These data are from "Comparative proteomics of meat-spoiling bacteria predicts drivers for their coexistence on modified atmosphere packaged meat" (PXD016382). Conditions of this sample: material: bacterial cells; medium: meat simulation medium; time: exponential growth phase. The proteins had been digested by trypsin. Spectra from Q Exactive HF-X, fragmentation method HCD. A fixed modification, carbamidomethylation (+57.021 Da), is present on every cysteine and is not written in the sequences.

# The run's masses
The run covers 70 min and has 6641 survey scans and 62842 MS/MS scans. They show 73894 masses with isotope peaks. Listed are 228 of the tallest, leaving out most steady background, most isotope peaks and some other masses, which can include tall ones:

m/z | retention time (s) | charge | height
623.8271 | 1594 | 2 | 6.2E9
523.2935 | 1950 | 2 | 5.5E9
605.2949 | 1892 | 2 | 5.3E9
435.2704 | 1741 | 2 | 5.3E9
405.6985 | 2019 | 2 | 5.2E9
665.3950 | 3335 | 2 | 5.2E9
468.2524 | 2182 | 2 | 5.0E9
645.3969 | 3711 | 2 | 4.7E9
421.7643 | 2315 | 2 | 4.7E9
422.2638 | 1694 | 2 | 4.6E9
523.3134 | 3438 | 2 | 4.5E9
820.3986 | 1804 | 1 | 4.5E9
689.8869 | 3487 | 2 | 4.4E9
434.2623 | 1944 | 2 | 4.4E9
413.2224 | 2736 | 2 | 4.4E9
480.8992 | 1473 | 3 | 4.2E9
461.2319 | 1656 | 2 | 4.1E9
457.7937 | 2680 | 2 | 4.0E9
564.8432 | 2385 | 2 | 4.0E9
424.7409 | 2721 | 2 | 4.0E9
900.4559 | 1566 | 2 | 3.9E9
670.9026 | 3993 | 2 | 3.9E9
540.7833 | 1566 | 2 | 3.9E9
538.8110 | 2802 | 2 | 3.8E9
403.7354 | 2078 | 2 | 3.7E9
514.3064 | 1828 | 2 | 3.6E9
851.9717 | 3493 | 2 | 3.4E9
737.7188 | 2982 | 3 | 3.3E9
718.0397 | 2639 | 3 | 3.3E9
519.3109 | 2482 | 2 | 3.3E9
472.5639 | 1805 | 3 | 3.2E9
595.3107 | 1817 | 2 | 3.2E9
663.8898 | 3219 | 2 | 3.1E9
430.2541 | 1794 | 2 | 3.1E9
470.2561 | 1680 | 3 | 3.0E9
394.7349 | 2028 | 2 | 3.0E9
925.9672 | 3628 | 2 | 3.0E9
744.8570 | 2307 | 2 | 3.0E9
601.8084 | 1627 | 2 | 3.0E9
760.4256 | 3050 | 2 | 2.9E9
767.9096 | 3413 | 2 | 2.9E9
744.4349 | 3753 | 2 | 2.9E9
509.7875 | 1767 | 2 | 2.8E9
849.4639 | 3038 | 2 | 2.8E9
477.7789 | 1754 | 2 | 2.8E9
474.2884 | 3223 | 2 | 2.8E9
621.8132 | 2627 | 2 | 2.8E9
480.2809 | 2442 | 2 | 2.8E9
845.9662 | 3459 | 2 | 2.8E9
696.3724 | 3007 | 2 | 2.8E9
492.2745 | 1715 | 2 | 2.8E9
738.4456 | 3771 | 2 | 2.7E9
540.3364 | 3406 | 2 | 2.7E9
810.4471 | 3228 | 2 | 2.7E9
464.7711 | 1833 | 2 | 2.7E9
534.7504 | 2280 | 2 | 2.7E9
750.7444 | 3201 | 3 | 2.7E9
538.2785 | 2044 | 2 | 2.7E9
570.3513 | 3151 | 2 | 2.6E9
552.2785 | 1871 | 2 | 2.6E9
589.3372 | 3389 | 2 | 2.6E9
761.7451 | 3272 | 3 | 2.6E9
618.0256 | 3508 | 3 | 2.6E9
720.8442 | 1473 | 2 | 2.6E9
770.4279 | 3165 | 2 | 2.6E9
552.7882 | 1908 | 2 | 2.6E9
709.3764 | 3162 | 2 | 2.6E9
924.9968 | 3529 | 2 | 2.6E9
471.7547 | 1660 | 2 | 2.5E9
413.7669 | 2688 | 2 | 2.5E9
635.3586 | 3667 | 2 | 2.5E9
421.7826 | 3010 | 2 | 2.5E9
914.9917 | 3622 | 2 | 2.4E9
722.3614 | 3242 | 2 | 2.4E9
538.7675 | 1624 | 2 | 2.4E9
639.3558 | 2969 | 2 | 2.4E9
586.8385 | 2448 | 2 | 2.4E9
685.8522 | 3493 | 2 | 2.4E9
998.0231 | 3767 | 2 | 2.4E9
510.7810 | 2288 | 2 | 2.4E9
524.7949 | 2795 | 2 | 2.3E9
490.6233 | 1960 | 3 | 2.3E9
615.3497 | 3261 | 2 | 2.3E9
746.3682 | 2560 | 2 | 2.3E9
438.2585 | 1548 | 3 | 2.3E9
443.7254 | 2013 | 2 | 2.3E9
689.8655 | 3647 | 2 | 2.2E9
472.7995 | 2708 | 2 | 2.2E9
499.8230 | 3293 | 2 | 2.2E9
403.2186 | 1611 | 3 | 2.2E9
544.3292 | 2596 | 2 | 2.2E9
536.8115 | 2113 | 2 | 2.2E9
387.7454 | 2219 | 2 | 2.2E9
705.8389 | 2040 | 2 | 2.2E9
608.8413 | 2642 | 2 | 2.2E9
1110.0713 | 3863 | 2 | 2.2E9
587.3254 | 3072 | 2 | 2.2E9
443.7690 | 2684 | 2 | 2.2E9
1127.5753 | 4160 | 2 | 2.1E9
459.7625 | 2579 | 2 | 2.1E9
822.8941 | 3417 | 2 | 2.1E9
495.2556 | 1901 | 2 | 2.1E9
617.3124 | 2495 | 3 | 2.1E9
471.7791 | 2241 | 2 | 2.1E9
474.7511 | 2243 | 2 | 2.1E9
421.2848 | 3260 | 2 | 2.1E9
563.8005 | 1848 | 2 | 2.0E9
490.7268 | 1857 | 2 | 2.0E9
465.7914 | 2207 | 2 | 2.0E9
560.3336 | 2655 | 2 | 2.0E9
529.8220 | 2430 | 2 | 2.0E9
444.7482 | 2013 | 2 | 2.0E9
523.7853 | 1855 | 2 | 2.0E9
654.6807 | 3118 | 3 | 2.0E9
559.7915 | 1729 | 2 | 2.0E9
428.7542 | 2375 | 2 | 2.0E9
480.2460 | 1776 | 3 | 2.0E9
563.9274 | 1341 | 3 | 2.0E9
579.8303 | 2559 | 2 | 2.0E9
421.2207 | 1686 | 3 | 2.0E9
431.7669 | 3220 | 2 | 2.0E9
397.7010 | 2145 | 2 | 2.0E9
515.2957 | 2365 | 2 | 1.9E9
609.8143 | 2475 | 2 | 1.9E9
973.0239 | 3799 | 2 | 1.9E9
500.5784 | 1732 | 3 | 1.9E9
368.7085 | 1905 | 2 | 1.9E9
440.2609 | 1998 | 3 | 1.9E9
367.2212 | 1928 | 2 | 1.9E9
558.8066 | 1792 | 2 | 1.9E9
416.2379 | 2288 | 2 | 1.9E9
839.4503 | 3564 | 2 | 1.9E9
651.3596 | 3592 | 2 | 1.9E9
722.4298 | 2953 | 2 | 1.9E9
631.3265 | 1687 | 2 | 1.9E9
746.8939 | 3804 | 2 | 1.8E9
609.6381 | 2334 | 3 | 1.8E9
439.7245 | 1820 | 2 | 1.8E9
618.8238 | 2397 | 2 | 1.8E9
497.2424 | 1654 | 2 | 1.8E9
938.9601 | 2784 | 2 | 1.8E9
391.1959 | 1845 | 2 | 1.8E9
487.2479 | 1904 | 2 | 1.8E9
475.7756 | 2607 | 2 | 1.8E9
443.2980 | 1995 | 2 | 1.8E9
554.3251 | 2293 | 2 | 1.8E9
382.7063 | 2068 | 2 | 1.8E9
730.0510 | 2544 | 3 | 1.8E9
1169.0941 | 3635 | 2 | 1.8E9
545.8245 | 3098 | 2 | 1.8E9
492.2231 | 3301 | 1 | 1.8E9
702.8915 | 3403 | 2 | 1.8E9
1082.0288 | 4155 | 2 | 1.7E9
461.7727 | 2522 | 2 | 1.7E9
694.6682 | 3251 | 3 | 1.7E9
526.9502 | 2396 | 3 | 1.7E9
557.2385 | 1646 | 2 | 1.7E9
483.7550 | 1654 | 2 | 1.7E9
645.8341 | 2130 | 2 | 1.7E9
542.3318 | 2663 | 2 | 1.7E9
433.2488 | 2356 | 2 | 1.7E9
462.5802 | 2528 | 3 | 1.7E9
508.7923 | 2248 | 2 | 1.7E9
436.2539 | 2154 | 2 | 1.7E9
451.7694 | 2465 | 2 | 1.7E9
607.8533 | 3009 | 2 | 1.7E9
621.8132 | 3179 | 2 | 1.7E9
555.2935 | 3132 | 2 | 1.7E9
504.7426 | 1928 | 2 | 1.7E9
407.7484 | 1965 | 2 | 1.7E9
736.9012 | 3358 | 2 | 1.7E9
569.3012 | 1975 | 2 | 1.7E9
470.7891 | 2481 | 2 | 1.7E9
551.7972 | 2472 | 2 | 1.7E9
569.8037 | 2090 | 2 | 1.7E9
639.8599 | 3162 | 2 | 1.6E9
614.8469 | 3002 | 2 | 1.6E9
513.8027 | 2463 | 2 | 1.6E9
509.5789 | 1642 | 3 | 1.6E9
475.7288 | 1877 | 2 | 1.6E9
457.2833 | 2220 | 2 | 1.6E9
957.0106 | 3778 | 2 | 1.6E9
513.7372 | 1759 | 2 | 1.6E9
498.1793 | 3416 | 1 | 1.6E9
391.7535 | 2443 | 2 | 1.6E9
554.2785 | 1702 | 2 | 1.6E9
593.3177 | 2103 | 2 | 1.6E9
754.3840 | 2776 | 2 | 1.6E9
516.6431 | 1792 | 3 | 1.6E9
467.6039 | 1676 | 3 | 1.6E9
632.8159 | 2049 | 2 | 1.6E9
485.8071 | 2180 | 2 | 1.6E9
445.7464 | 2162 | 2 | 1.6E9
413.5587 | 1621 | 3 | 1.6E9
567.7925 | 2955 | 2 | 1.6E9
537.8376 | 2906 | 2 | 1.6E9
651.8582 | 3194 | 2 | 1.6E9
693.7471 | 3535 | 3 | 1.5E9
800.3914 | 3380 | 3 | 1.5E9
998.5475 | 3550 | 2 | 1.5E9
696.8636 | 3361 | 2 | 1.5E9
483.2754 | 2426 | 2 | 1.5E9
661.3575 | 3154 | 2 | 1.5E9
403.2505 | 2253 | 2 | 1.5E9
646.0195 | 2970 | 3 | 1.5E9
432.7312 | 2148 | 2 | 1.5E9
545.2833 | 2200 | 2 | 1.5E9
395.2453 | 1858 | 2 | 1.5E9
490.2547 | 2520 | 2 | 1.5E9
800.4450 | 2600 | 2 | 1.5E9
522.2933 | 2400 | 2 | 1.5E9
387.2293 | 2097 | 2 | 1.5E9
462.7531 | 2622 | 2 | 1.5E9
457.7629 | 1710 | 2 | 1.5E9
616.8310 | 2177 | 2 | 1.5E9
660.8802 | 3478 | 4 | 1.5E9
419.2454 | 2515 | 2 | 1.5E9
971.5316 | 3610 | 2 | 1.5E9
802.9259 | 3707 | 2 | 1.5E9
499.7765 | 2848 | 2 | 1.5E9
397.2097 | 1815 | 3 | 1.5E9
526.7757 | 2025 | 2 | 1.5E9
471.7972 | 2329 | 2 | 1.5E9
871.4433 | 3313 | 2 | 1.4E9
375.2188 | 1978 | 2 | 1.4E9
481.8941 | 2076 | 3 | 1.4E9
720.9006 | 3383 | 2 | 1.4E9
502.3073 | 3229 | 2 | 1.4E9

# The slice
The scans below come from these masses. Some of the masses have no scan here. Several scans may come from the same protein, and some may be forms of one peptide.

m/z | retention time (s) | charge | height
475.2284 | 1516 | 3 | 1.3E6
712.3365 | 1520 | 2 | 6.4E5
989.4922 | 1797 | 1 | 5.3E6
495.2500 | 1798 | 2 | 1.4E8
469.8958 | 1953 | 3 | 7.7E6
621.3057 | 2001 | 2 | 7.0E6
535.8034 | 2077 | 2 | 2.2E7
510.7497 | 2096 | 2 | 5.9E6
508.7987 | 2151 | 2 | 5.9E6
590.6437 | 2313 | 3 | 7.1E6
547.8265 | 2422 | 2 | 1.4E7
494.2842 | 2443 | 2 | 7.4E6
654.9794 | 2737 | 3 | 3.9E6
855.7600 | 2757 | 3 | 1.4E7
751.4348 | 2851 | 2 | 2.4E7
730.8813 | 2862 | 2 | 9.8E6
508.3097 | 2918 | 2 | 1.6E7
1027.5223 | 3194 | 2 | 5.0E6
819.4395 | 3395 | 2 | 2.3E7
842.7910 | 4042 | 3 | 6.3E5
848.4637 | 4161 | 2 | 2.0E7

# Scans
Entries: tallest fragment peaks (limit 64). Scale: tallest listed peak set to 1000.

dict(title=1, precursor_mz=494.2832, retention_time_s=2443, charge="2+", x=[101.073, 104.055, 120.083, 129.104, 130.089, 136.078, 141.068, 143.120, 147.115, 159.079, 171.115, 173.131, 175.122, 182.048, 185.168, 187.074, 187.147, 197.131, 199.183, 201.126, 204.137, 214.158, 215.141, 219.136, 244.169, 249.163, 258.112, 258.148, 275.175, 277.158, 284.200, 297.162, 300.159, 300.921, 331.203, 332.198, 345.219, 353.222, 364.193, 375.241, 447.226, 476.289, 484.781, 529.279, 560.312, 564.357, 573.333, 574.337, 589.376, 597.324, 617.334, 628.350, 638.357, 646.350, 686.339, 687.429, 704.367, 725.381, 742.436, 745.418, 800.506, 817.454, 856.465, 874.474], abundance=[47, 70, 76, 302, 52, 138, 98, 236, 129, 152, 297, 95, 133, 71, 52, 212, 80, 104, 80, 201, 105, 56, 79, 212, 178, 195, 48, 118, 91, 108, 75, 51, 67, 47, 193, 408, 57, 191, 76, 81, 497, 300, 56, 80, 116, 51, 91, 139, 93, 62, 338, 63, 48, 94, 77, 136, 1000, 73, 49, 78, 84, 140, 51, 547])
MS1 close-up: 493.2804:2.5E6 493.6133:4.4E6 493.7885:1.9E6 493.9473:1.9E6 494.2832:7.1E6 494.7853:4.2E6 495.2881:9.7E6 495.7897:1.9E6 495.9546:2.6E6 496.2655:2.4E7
Assignments:
| m/z | ion |
|---|---|
| 147.115 | y1 |
| 204.137 | y2 |
| 275.175 | y3 |
| 332.198 | y4 |
| 447.226 | y5 |
| 560.312 | y6 |
| 617.334 | y7 |
| 704.367 | y8 |
| 817.454 | y9 |
| 874.474 | y10 |
| 171.115 | b2 |
| 284.200 | b3 |
| 129.104 | y1-H2O |
| 130.089 | y1-NH3 |
| 258.148 | y3-NH3 |
| 856.465 | y10-H2O |
| 353.222 | b4-H2O |
| 638.357 | b7-H2O |
| 143.120 | a2 |
| 173.131 | internal IS-CO |
| 201.126 | internal IS |
Putative peptide: IGISGLN[Deamidated]GAGK - almost certain

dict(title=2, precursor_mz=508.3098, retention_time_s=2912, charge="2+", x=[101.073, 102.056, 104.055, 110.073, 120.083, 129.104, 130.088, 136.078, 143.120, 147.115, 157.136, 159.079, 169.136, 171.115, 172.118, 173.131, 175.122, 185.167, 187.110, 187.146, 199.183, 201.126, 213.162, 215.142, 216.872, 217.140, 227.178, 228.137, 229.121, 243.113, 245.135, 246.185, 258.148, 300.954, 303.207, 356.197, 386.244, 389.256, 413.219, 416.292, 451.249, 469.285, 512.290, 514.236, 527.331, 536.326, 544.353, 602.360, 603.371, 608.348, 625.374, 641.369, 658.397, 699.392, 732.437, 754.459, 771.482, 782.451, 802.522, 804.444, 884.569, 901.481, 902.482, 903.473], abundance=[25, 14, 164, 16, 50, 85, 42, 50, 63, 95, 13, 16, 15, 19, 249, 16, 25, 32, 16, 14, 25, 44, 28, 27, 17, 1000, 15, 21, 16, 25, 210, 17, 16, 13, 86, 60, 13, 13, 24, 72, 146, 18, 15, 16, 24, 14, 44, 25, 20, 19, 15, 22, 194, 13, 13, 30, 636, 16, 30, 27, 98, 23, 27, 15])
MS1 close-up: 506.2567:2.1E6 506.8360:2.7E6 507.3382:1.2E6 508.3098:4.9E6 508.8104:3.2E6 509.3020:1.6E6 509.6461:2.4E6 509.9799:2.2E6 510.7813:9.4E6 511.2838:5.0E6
Assignments:
| m/z | ion |
|---|---|
| 147.115 | y1 |
| 246.185 | y2 |
| 303.207 | y3 |
| 416.292 | y4 |
| 544.353 | y5 |
| 658.397 | y6 |
| 771.482 | y7 |
| 386.244 | y7++ |
| 884.569 | y8 |
| 245.135 | b2 |
| 129.104 | y1-H2O |
| 130.088 | y1-NH3 |
| 527.331 | y5-NH3 |
| 641.369 | y6-NH3 |
| 754.459 | y7-NH3 |
| 217.140 | a2 |
| 143.120 | internal LG-CO |
| 171.115 | internal LG |
| 199.183 | internal IL-CO |
| 227.178 | internal IL |
| 228.137 | internal LN |
| 243.113 | internal NQ |
| 356.197 | internal LNQ |
| 413.219 | internal NQLG |
| 469.285 | internal ILNQ |
| 101.073 | imm(Q) |
| 104.055 | imm(M) |
Putative peptide: MILNQLGVK - almost certain

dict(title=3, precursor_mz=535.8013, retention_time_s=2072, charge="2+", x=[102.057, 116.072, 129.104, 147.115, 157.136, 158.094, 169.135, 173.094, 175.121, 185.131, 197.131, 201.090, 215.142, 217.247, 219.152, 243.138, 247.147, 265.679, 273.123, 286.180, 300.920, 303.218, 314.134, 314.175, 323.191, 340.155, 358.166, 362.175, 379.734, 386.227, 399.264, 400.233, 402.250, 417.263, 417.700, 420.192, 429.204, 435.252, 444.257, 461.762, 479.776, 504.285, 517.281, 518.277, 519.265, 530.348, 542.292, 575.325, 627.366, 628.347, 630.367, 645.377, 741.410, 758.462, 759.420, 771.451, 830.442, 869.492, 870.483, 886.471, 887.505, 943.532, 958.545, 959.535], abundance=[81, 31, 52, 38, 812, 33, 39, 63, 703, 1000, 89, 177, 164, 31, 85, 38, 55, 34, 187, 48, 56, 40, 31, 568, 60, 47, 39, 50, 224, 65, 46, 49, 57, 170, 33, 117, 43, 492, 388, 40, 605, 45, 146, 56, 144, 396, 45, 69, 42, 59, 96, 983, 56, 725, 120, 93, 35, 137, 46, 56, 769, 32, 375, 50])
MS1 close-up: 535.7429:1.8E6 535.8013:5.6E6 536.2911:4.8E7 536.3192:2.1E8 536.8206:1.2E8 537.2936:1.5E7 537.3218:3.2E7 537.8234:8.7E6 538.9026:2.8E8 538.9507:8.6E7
Assignments:
| m/z | ion |
|---|---|
| 147.115 | y1 |
| 504.285 | y5 |
| 575.325 | y6 |
| 771.451 | y8 |
| 386.227 | y8++ |
| 886.471 | y9 |
| 185.131 | b2 |
| 129.104 | y1-H2O |
| 157.136 | a2 |
Putative peptide: AIDPVAAANTK - about even
Likely co-fragmented peptide: LAEIDINRK (2+), giving y2 303.218, b3 314.175, y3 417.263, y4 530.348, b5 542.292, y5 645.377, y6 758.462, y7 887.505, y8 958.545

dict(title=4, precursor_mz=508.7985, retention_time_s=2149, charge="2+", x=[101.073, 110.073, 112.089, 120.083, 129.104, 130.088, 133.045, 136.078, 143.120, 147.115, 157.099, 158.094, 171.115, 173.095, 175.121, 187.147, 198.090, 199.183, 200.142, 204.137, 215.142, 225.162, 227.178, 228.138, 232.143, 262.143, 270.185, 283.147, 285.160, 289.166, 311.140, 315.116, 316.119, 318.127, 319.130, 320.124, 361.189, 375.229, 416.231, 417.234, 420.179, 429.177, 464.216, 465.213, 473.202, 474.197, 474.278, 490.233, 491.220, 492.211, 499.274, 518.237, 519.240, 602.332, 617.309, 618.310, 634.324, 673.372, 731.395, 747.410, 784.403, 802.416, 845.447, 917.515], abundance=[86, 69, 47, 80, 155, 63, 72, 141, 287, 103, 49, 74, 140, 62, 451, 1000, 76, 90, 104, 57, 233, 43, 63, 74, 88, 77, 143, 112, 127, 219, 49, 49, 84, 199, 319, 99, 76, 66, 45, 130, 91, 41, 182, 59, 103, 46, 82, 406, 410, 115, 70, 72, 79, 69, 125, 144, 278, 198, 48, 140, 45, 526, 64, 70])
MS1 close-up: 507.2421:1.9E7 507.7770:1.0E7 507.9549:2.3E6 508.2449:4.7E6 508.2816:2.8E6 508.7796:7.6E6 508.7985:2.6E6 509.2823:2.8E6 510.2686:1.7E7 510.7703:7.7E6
Assignments:
| m/z | ion |
|---|---|
| 147.115 | y1 |
| 204.137 | y2 |
| 634.324 | y7 |
| 747.410 | y8 |
| 917.515 | y10 |
| 157.099 | b2 |
| 270.185 | b3 |
| 130.088 | y1-NH3 |
| 129.104 | a2 |
Putative peptide: VGLIGTNGTGK - highly likely
Likely co-fragmented peptide: TIEAQIEGR (2+), giving y1 175.121, b2 215.142, y2 232.143, y3 361.189, y5 602.332, y6 673.372, y7 802.416

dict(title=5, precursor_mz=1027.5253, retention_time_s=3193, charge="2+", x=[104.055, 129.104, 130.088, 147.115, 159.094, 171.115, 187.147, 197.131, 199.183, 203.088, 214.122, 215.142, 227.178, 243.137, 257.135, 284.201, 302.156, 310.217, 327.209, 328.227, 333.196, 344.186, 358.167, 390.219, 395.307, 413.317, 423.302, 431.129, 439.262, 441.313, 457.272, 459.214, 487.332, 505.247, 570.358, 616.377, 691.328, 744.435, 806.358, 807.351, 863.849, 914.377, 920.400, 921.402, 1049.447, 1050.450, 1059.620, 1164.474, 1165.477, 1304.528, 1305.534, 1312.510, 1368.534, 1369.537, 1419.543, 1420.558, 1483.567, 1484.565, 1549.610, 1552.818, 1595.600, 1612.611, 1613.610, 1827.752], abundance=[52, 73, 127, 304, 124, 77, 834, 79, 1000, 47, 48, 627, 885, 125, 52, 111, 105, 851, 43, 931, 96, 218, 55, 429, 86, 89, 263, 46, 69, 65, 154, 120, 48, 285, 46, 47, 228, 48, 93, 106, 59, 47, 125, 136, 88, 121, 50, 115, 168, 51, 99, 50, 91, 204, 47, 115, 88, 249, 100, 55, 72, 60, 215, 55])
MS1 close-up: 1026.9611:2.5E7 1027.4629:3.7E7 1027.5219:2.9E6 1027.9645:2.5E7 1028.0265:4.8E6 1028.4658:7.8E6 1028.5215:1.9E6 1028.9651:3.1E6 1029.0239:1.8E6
Assignments:
| m/z | ion |
|---|---|
| 147.115 | y1 |
| 487.332 | y4 |
| 616.377 | y5 |
| 744.435 | y6 |
| 1059.620 | y9 |
| 1552.818 | y14 |
| 171.115 | b2 |
| 302.156 | b3 |
| 129.104 | y1-H2O |
| 130.088 | y1-NH3 |
| 104.055 | imm(M) |
Putative peptide: VAMAESGSDFTTLQELQVK - highly likely

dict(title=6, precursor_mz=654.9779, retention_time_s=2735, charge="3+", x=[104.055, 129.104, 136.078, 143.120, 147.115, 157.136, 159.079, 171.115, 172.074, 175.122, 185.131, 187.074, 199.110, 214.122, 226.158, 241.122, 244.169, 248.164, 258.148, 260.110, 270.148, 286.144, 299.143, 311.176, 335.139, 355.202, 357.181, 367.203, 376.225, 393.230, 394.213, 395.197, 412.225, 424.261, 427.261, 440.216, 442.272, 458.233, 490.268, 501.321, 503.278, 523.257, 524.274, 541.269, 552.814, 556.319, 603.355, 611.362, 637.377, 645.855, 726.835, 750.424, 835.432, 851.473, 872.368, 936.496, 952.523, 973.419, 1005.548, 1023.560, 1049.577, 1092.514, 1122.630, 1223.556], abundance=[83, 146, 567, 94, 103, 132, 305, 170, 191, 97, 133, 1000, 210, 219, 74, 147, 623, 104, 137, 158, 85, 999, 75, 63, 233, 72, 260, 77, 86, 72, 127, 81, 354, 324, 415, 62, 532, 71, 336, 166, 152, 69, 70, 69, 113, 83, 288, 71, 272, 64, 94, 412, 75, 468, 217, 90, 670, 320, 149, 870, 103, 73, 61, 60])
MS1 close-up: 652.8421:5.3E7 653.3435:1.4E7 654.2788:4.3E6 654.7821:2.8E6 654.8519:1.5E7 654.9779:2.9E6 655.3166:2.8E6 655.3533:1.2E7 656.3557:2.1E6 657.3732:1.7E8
Assignments:
| m/z | ion |
|---|---|
| 175.122 | y1 |
| 501.321 | y4 |
| 1092.514 | y9 |
| 1223.556 | y10 |
| 726.835 | y12++ |
| 185.131 | b2 |
| 157.136 | a2 |
| 104.055 | imm(M) |
| 136.078 | imm(Y) |
Putative peptide: IAYYTQMTEDMDPTKR - highly likely
Likely co-fragmented peptide: DAVATTFLNQTK (2+), giving y1 147.115, b2 187.074, y2 248.164, b3 286.144, b4 357.181, y3 376.225, b5 458.233, y4 490.268, y5 603.355, y6 750.424, y7 851.473, y8 952.523, y9 1023.560, y10 1122.630

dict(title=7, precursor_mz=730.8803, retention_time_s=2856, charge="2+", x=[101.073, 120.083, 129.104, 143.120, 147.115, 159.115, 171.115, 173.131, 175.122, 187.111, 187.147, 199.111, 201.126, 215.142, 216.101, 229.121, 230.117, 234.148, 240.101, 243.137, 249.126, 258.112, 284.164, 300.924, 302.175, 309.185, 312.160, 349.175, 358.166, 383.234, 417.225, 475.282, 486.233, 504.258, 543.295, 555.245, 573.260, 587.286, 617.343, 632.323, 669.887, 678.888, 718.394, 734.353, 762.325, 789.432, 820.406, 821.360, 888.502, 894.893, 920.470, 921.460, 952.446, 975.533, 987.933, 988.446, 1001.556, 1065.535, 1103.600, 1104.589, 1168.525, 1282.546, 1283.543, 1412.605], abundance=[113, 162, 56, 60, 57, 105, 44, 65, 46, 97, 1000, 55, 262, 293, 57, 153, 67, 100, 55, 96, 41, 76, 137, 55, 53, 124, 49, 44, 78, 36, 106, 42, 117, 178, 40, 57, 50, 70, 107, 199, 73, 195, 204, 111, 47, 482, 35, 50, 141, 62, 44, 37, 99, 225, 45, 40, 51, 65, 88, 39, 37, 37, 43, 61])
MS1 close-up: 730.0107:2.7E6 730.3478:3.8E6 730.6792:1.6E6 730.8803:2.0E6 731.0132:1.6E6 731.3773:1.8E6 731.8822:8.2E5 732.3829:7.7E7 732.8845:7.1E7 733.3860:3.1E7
Assignments:
| m/z | ion |
|---|---|
| 175.122 | y1 |
| 417.225 | y4 |
| 504.258 | y5 |
| 617.343 | y6 |
| 718.394 | y7 |
| 789.432 | y8 |
| 888.502 | y9 |
| 975.533 | y10 |
| 1103.600 | y11 |
| 229.121 | b2 |
| 358.166 | b3 |
| 573.260 | b5 |
| 543.295 | y11-H2O++ |
| 555.245 | b5-H2O |
| 201.126 | a2 |
| 284.164 | internal TLS-H2O |
| 302.175 | internal TLS |
| 101.073 | imm(Q) |
Putative peptide: DLEQSVATLSGGQR - almost certain

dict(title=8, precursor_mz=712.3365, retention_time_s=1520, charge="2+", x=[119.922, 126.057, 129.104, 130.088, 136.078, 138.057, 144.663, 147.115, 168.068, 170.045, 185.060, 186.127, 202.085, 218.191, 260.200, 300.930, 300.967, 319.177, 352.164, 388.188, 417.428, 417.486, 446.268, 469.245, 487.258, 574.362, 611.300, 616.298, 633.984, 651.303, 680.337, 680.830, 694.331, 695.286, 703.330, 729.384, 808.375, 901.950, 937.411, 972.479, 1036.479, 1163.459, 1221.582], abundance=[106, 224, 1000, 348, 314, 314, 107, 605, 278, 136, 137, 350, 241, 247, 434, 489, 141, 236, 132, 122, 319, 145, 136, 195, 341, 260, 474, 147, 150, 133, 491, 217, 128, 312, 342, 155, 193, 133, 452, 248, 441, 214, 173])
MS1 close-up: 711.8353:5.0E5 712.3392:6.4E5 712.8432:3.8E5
Assignments:
| m/z | ion |
|---|---|
| 319.177 | y3 |
| 695.286 | y6 |
| 808.375 | y7 |
| 937.411 | y8 |
| 1036.479 | y9 |
| 1221.582 | y11 |
| 611.300 | y11++ |
| 388.188 | b4 |
| 487.258 | b5 |
| 616.298 | b6 |
| 729.384 | b7 |
| 972.479 | y9-CH4SO |
| 185.060 | b2-H2O |
| 469.245 | b5-H2O |
| 680.337 | precursor-CH4SO++ |
| 703.330 | precursor-H2O++ |
Putative peptide: SDGKVEINM[Oxidation]DGSR - almost certain

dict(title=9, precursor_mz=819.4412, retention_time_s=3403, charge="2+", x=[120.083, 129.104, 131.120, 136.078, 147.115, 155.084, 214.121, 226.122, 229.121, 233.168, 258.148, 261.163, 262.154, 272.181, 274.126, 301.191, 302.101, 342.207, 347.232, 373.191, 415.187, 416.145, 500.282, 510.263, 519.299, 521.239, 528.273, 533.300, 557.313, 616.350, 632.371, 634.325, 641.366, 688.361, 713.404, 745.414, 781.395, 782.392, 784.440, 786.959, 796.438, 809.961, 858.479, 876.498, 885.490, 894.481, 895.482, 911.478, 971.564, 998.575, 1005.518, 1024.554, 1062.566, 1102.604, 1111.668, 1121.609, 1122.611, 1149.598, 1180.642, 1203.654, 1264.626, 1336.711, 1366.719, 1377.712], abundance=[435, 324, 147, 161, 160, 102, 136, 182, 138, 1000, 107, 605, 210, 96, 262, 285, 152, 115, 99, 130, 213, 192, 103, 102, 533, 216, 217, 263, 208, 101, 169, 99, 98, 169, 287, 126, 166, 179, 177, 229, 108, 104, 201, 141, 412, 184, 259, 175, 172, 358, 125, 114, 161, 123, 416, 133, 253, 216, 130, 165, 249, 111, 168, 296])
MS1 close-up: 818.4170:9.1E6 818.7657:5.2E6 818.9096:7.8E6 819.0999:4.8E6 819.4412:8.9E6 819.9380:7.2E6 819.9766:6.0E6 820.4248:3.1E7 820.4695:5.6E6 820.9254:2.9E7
Assignments:
| m/z | ion |
|---|---|
| 147.115 | y1 |
| 347.232 | y3 |
| 533.300 | y5 |
| 632.371 | y6 |
| 876.498 | y8 |
| 1062.566 | y10 |
| 1149.598 | y11 |
| 1264.626 | y12 |
| 1377.712 | y13 |
| 261.163 | b2 |
| 129.104 | y1-H2O |
| 858.479 | y8-H2O |
| 233.168 | a2 |
| 342.207 | internal ILD |
| 120.083 | imm(F) |
Putative peptide: FILDSGEMIVGETVK - almost certain
Likely co-fragmented peptide: LCYTMLLENGLNAK (2+), giving b2 274.126, y6 616.350, y9 971.564, y10 1102.604, y11 1203.654, y12 1366.719

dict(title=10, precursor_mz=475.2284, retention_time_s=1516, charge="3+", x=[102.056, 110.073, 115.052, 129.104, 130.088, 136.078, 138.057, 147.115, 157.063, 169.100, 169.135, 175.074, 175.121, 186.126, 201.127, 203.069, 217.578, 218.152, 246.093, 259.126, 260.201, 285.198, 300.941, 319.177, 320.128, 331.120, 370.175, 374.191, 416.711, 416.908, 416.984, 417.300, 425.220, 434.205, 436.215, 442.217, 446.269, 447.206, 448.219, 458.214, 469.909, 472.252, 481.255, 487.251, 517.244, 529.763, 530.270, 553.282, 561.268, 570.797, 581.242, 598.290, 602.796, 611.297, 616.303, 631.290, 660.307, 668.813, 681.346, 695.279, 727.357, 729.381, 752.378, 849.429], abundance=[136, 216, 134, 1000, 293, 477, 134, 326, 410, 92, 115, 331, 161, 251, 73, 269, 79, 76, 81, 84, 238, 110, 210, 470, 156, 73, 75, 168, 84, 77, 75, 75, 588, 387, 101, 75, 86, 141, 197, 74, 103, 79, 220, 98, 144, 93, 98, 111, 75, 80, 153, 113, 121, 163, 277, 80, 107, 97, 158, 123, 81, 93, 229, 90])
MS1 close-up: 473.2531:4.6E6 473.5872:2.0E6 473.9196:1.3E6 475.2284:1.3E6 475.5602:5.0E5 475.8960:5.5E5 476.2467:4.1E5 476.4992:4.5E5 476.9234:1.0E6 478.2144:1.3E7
Same neutral mass as scan 8, at another charge and at about the same time. Shared peaks include scan 8's b5, b6, b7, y3, y6 and y11++.
Assignments:
| m/z | ion |
|---|---|
| 175.121 | y1 |
| 319.177 | y3 |
| 434.205 | y4 |
| 581.242 | y5 |
| 695.279 | y6 |
| 611.297 | y11++ |
| 668.813 | y12++ |
| 203.069 | b2 |
| 487.251 | b5 |
| 616.303 | b6 |
| 729.381 | b7 |
| 517.244 | y5-CH4SO |
| 631.290 | y6-CH4SO |
| 602.796 | y11-NH3++ |
| 660.307 | y12-NH3++ |
| 370.175 | b4-H2O |
| 598.290 | b6-H2O |
| 175.074 | a2 |
| 285.198 | internal GKV |
| 102.056 | imm(E) |
Putative peptide: SDGKVEINM[Oxidation]DGSR - almost certain

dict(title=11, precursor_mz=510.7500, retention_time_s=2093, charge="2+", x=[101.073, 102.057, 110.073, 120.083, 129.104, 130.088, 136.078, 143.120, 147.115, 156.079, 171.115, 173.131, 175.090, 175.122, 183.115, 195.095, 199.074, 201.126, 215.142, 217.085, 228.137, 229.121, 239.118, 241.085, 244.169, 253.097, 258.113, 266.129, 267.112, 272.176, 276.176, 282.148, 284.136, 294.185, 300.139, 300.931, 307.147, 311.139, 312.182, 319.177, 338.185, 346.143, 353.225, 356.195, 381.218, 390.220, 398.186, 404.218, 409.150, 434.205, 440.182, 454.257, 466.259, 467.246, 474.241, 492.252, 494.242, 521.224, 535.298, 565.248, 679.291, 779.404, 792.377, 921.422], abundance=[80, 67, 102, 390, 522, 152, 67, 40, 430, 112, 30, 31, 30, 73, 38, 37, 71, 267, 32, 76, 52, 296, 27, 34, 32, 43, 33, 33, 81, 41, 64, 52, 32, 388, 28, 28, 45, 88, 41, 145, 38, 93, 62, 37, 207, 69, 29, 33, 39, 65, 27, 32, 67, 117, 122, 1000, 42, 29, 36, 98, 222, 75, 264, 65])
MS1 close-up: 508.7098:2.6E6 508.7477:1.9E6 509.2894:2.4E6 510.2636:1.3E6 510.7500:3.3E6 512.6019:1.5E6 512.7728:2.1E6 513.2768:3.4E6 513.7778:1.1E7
Against scan 10, the neutral mass is about 403.18 Da lighter. Recurring here: scan 10's y1, y3 and y4.
Assignments:
| m/z | ion |
|---|---|
| 175.122 | y1 |
| 319.177 | y3 |
| 434.205 | y4 |
| 565.248 | y5 |
| 679.291 | y6 |
| 792.377 | y7 |
| 921.422 | y8 |
| 229.121 | b2 |
| 201.126 | a2 |
| 102.057 | imm(E) |
Putative peptide: VEINMDGSR - almost certain

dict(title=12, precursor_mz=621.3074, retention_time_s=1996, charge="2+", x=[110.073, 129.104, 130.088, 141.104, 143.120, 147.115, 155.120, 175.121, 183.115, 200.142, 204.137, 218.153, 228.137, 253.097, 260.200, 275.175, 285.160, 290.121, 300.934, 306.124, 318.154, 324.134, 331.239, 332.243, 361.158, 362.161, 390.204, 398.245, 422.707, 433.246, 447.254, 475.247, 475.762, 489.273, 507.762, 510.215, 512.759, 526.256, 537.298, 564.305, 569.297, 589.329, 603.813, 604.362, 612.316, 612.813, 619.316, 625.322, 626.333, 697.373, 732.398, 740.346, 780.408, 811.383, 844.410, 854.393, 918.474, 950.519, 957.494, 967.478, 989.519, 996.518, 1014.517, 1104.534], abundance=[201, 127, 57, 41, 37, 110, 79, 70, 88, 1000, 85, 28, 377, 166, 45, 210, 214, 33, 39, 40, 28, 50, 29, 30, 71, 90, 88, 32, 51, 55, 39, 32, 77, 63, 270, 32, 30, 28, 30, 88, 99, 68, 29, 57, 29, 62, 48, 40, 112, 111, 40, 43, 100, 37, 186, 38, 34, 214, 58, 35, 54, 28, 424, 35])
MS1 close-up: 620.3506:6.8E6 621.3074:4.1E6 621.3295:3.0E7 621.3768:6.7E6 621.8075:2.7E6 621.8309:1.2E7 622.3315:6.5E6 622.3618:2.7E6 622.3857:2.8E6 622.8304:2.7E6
Assignments:
| m/z | ion |
|---|---|
| 147.115 | y1 |
| 218.153 | y2 |
| 433.246 | y4 |
| 619.316 | y6 |
| 732.398 | y7 |
| 918.474 | y8 |
| 989.519 | y9 |
| 253.097 | b2 |
| 324.134 | b3 |
| 510.215 | b4 |
| 129.104 | y1-H2O |
| 130.088 | y1-NH3 |
| 200.142 | y2-H2O |
| 306.124 | b3-H2O |
| 110.073 | imm(H) |
Putative peptide: HDAWIADTNAK - almost certain
Likely co-fragmented peptide: NIGIM[Oxidation]AHVDAGK (2+), giving y2 204.137, b2 228.137, y3 275.175, b3 285.160, y4 390.204, b4 398.245, y5 489.273, y6 626.333, y7 697.373, y8 844.410, y9 957.494, b9 967.478, y10 1014.517

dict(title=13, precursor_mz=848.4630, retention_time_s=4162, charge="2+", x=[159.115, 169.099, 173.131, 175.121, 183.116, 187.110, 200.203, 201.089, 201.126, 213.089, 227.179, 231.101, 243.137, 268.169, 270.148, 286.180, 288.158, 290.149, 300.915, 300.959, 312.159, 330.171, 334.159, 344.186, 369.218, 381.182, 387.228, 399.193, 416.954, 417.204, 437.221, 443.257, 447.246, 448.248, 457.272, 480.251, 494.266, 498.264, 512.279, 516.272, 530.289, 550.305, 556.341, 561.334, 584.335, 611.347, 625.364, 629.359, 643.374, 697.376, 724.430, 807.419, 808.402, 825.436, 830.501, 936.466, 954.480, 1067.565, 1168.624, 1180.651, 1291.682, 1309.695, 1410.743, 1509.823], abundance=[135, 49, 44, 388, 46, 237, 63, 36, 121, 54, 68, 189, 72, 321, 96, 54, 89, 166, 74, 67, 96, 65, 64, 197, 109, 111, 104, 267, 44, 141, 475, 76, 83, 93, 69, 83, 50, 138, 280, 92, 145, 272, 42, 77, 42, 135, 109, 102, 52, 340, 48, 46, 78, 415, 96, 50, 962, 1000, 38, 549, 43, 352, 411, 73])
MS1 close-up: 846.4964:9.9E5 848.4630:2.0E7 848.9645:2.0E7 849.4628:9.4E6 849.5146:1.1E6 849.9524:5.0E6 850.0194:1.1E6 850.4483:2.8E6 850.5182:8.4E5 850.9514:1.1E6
Assignments:
| m/z | ion |
|---|---|
| 175.121 | y1 |
| 290.149 | y2 |
| 437.221 | y3 |
| 550.305 | y4 |
| 697.376 | y5 |
| 825.436 | y6 |
| 954.480 | y7 |
| 1067.565 | y8 |
| 1180.651 | y9 |
| 1309.695 | y10 |
| 1410.743 | y11 |
| 1509.823 | y12 |
| 187.110 | b2 |
| 286.180 | b3 |
| 387.228 | b4 |
| 516.272 | b5 |
| 629.359 | b6 |
| 807.419 | y6-H2O |
| 808.402 | y6-NH3 |
| 936.466 | y7-H2O |
| 1291.682 | y10-H2O |
| 169.099 | b2-H2O |
| 268.169 | b3-H2O |
| 369.218 | b4-H2O |
| 498.264 | b5-H2O |
| 611.347 | b6-H2O |
| 724.430 | b7-H2O |
| 159.115 | a2 |
| 173.131 | internal VT-CO |
| 183.116 | internal VT-H2O |
| 201.126 | internal VT |
| 213.089 | internal TE-H2O |
| 227.179 | internal LL |
| 231.101 | internal TE |
| 243.137 | internal EL |
| 270.148 | internal SVT-H2O |
| 288.158 | internal SVT |
| 312.159 | internal VTE-H2O |
| 330.171 | internal VTE |
| 344.186 | internal TEL |
| 417.204 | internal SVTE |
| 443.257 | internal VTEL |
| 457.272 | internal TELL |
Putative peptide: VSVTELLEQFLFDR - almost certain

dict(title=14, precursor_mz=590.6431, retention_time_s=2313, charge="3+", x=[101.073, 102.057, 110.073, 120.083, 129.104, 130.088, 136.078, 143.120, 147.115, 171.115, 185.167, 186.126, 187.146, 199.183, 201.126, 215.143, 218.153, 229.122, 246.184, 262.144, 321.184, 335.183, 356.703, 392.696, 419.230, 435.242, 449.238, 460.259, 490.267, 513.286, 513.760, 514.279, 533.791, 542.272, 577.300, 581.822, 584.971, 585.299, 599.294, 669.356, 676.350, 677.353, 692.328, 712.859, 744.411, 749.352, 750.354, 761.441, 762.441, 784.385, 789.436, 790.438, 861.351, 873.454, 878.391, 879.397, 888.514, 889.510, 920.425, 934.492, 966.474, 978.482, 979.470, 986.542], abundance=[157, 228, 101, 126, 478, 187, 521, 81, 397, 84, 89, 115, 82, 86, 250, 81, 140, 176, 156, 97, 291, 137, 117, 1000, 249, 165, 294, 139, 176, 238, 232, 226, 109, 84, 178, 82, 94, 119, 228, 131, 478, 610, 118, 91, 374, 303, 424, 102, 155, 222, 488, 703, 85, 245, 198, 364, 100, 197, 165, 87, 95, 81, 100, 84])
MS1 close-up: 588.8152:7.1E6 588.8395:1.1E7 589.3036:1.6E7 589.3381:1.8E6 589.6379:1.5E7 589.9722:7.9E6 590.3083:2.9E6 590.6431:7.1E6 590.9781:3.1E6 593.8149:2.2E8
Assignments:
| m/z | ion |
|---|---|
| 147.115 | y1 |
| 218.153 | y2 |
| 460.259 | y4 |
| 744.411 | y7 |
| 873.454 | y8 |
| 986.542 | y9 |
| 229.122 | b2 |
| 669.356 | b5 |
| 335.183 | b5++ |
| 784.385 | b6 |
| 392.696 | b6++ |
| 449.238 | b7++ |
| 513.760 | b8++ |
| 542.272 | b9++ |
| 599.294 | b10++ |
| 712.859 | b12++ |
| 129.104 | y1-H2O |
| 130.088 | y1-NH3 |
| 201.126 | a2 |
| 584.971 | precursor-NH3+++ |
| 101.073 | imm(Q) |
| 102.057 | imm(E) |
| 110.073 | imm(H) |
| 120.083 | imm(F) |
| 585.299 | precursor-NH3+++ M+1 |
Putative peptide: IDRFHDLEGNLNQAK - almost certain

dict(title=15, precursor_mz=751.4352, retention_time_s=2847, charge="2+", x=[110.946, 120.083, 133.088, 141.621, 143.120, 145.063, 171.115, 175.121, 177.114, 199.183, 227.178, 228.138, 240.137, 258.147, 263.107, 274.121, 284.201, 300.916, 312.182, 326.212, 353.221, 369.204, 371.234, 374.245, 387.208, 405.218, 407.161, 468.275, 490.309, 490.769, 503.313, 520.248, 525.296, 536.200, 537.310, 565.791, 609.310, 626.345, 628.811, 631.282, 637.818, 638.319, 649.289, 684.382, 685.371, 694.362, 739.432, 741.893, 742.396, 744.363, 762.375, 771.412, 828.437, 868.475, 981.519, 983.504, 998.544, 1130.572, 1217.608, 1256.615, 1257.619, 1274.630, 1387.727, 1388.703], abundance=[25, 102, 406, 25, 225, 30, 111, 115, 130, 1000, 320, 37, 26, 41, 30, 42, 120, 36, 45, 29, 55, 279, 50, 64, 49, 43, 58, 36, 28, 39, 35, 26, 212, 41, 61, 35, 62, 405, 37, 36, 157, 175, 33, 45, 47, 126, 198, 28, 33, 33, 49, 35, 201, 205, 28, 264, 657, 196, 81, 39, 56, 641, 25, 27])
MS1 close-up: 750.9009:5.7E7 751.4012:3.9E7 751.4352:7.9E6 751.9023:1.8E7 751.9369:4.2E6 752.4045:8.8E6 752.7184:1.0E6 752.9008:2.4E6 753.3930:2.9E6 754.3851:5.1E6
Assignments: none
Putative peptide: unknown

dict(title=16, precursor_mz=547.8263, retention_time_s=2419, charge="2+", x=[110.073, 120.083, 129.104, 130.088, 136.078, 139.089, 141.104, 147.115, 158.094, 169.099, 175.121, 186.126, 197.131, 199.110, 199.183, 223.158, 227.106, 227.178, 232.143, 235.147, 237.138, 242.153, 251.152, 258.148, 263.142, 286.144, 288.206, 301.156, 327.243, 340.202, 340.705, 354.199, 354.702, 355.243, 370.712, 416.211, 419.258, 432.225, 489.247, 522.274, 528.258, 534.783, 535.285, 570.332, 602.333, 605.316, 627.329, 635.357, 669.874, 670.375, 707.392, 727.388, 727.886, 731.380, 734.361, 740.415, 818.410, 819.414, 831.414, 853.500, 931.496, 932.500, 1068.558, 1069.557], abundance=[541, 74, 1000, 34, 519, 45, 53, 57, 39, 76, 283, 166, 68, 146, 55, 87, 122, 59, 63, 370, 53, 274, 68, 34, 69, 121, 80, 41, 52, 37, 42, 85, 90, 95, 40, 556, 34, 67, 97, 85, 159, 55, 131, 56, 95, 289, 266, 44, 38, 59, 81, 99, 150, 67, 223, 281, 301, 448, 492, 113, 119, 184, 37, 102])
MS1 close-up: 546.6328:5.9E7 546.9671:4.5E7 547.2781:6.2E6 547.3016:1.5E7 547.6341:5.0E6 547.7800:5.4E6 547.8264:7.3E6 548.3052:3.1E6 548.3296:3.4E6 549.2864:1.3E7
Assignments:
| m/z | ion |
|---|---|
| 175.121 | y1 |
| 528.258 | y4 |
| 627.329 | y5 |
| 740.415 | y6 |
| 370.712 | y6++ |
| 853.500 | y7 |
| 242.153 | b3 |
| 355.243 | b4 |
| 158.094 | y1-NH3 |
| 327.243 | a4 |
| 110.073 | imm(H) |
Putative peptide: GALLLVTHDR - almost certain
Likely co-fragmented peptide: GKDGLVHISELANER (3+), giving b2 186.126, b3 301.156, y4 489.247, b6 570.332, y5 602.333, b7 707.392, y6 731.380, y7 818.410, y8 931.496, y9 1068.558

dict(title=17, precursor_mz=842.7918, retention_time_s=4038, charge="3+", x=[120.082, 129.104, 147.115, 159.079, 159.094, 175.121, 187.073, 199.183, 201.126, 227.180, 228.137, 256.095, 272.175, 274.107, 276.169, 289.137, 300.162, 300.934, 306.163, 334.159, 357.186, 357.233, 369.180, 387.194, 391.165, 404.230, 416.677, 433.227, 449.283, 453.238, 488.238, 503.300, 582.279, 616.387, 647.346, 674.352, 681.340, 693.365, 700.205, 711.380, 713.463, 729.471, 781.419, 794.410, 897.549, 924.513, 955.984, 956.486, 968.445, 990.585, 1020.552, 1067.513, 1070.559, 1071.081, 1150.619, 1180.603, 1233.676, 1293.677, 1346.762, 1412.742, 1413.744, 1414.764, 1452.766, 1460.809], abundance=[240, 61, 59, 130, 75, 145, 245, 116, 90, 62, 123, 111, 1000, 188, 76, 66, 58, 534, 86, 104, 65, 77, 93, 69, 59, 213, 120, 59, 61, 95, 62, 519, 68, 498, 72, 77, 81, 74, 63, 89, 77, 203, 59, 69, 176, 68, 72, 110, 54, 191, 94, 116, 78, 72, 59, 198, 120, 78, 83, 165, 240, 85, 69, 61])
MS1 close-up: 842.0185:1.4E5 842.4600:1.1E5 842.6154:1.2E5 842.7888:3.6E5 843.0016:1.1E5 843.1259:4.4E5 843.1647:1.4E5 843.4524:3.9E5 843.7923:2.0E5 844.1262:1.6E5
Assignments:
| m/z | ion |
|---|---|
| 175.121 | y1 |
| 276.169 | y2 |
| 404.230 | y3 |
| 503.300 | y4 |
| 616.387 | y5 |
| 729.471 | y6 |
| 990.585 | y8 |
| 1233.676 | y10 |
| 1346.762 | y11 |
| 187.073 | b2 |
| 274.107 | b3 |
| 387.194 | b4 |
| 488.238 | b5 |
| 968.445 | b9 |
| 1067.513 | b10 |
| 1180.603 | b11 |
| 1293.677 | b12 |
| 647.346 | b12++ |
| 955.984 | b17++ |
| 256.095 | b3-H2O |
| 369.180 | b4-H2O |
| 159.079 | a2 |
| 199.183 | internal IL-CO |
| 201.126 | internal SL |
| 227.180 | internal IL |
| 228.137 | internal LN |
| 391.165 | internal NEF |
| 120.082 | imm(F) |
| 956.486 | b17++ M+1 |
Putative peptide: DASLTLDDHVILNEFNLLVQTR - almost certain

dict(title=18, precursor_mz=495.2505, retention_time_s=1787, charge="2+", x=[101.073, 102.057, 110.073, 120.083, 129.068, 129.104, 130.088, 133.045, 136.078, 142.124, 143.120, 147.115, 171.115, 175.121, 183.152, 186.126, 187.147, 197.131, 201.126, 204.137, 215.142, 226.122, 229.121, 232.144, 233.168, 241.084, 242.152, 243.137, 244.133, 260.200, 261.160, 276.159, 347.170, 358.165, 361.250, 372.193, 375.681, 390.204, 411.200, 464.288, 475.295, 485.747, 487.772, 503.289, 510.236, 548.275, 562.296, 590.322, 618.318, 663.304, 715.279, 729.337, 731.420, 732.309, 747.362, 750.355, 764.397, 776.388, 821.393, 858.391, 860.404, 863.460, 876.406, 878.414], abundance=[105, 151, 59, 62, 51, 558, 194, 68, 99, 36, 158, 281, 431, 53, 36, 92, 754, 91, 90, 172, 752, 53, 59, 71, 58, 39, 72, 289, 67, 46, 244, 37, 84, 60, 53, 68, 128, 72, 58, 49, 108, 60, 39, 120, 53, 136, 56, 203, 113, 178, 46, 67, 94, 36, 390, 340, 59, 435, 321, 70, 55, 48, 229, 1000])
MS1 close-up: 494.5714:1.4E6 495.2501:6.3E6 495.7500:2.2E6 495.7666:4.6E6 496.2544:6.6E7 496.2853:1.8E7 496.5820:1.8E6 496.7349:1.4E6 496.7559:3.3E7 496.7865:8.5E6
Assignments:
| m/z | ion |
|---|---|
| 147.115 | y1 |
| 261.160 | y2 |
| 390.204 | y3 |
| 503.289 | y4 |
| 618.318 | y5 |
| 747.362 | y6 |
| 876.406 | y7 |
| 243.137 | b2 |
| 729.337 | b6 |
| 129.104 | y1-H2O |
| 130.088 | y1-NH3 |
| 244.133 | y2-NH3 |
| 372.193 | y3-H2O |
| 858.391 | y7-H2O |
| 215.142 | a2 |
| 358.165 | internal EDL |
| 102.057 | imm(E) |
Putative peptide: LEEDLENK - almost certain

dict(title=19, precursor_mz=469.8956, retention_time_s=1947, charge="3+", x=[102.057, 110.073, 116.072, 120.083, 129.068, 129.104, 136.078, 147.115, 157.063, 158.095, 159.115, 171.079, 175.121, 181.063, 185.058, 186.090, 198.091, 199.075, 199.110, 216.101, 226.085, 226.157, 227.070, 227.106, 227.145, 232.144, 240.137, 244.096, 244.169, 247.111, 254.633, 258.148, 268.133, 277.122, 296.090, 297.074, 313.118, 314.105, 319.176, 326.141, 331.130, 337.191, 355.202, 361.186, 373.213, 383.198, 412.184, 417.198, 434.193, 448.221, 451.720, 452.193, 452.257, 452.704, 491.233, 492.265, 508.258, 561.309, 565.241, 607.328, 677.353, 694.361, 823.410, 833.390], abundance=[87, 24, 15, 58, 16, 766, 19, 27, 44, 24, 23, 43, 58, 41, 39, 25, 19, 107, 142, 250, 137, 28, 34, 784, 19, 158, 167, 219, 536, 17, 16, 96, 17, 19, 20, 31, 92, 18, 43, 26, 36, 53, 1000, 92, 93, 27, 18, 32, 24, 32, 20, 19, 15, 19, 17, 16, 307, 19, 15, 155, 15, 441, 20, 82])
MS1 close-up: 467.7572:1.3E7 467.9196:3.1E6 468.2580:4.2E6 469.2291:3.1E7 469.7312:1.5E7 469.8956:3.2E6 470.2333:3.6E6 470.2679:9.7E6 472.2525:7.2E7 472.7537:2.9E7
Compared with scan 10, the neutral mass is about 16.00 Da lighter. The peaks in common include scan 10's y1 and y3. Shifted by that mass: scan 10's y5 to 565.241.
Assignments:
| m/z | ion |
|---|---|
| 175.121 | y1 |
| 319.176 | y3 |
| 434.193 | y4 |
| 565.241 | y5 |
| 158.095 | y1-NH3 |
| 185.058 | b2-H2O |
Putative peptide: SDGKVEINMDGSR - highly likely

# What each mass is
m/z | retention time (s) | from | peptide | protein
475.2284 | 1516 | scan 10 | SDGKVEINM[Oxidation]DGSR | ABC-F family ATP-binding cassette domain-containing protein (A0AAW9KBI4)
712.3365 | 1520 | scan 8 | SDGKVEINM[Oxidation]DGSR | ABC-F family ATP-binding cassette domain-containing protein (A0AAW9KBI4)
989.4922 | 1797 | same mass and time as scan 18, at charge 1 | LEEDLENK | ABC-F family ATP-binding cassette domain-containing protein (A0AAW9KBI4)
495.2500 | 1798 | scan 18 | LEEDLENK | ABC-F family ATP-binding cassette domain-containing protein (A0AAW9KBI4)
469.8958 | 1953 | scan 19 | SDGKVEINMDGSR | ABC-F family ATP-binding cassette domain-containing protein (A0AAW9KBI4)
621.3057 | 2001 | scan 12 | HDAWIADTNAK | ABC-F family ATP-binding cassette domain-containing protein (A0AAW9KBI4)
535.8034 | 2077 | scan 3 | AIDPVAAANTK (only a guess) | ABC-F family ATP-binding cassette domain-containing protein (A0AAW9KBI4), if the peptide is right
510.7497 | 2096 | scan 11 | VEINMDGSR | ABC-F family ATP-binding cassette domain-containing protein (A0AAW9KBI4)
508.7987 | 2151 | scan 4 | VGLIGTNGTGK | ABC-F family ATP-binding cassette domain-containing protein (A0AAW9KBI4)
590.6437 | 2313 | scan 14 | IDRFHDLEGNLNQAK | a variant or close relative of ABC-F family ATP-binding cassette domain-containing protein (A0AAW9KBI4)
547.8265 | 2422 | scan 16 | GALLLVTHDR | ABC-F family ATP-binding cassette domain-containing protein (A0AAW9KBI4)
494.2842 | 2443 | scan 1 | IGISGLN[Deamidated]GAGK | ABC-F family ATP-binding cassette domain-containing protein (A0AAW9KBI4)
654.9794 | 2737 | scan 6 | IAYYTQMTEDMDPTKR | ABC-F family ATP-binding cassette domain-containing protein (A0AAW9KBI4)
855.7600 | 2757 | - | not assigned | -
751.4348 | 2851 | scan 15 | not assigned | -
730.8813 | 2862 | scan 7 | DLEQSVATLSGGQR | ABC-F family ATP-binding cassette domain-containing protein (A0AAW9KBI4)
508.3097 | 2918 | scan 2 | MILNQLGVK | ABC-F family ATP-binding cassette domain-containing protein (A0AAW9KBI4)
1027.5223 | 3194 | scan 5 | VAMAESGSDFTTLQELQVK | ABC-F family ATP-binding cassette domain-containing protein (A0AAW9KBI4)
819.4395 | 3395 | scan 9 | FILDSGEMIVGETVK | ABC-F family ATP-binding cassette domain-containing protein (A0AAW9KBI4)
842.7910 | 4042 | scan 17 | DASLTLDDHVILNEFNLLVQTR | ABC-F family ATP-binding cassette domain-containing protein (A0AAW9KBI4)
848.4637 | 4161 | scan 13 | VSVTELLEQFLFDR | ABC-F family ATP-binding cassette domain-containing protein (A0AAW9KBI4)

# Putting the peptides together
- Scans 1, 2, 4, 5, 6, 7, 8, 9, 10, 11, 12, 13, 14, 16, 17, 18 and 19: 15 peptides of ABC-F family ATP-binding cassette domain-containing protein (RAK27_17765, A0AAW9KBI4) or of its close relatives. Scan 3 may belong here too.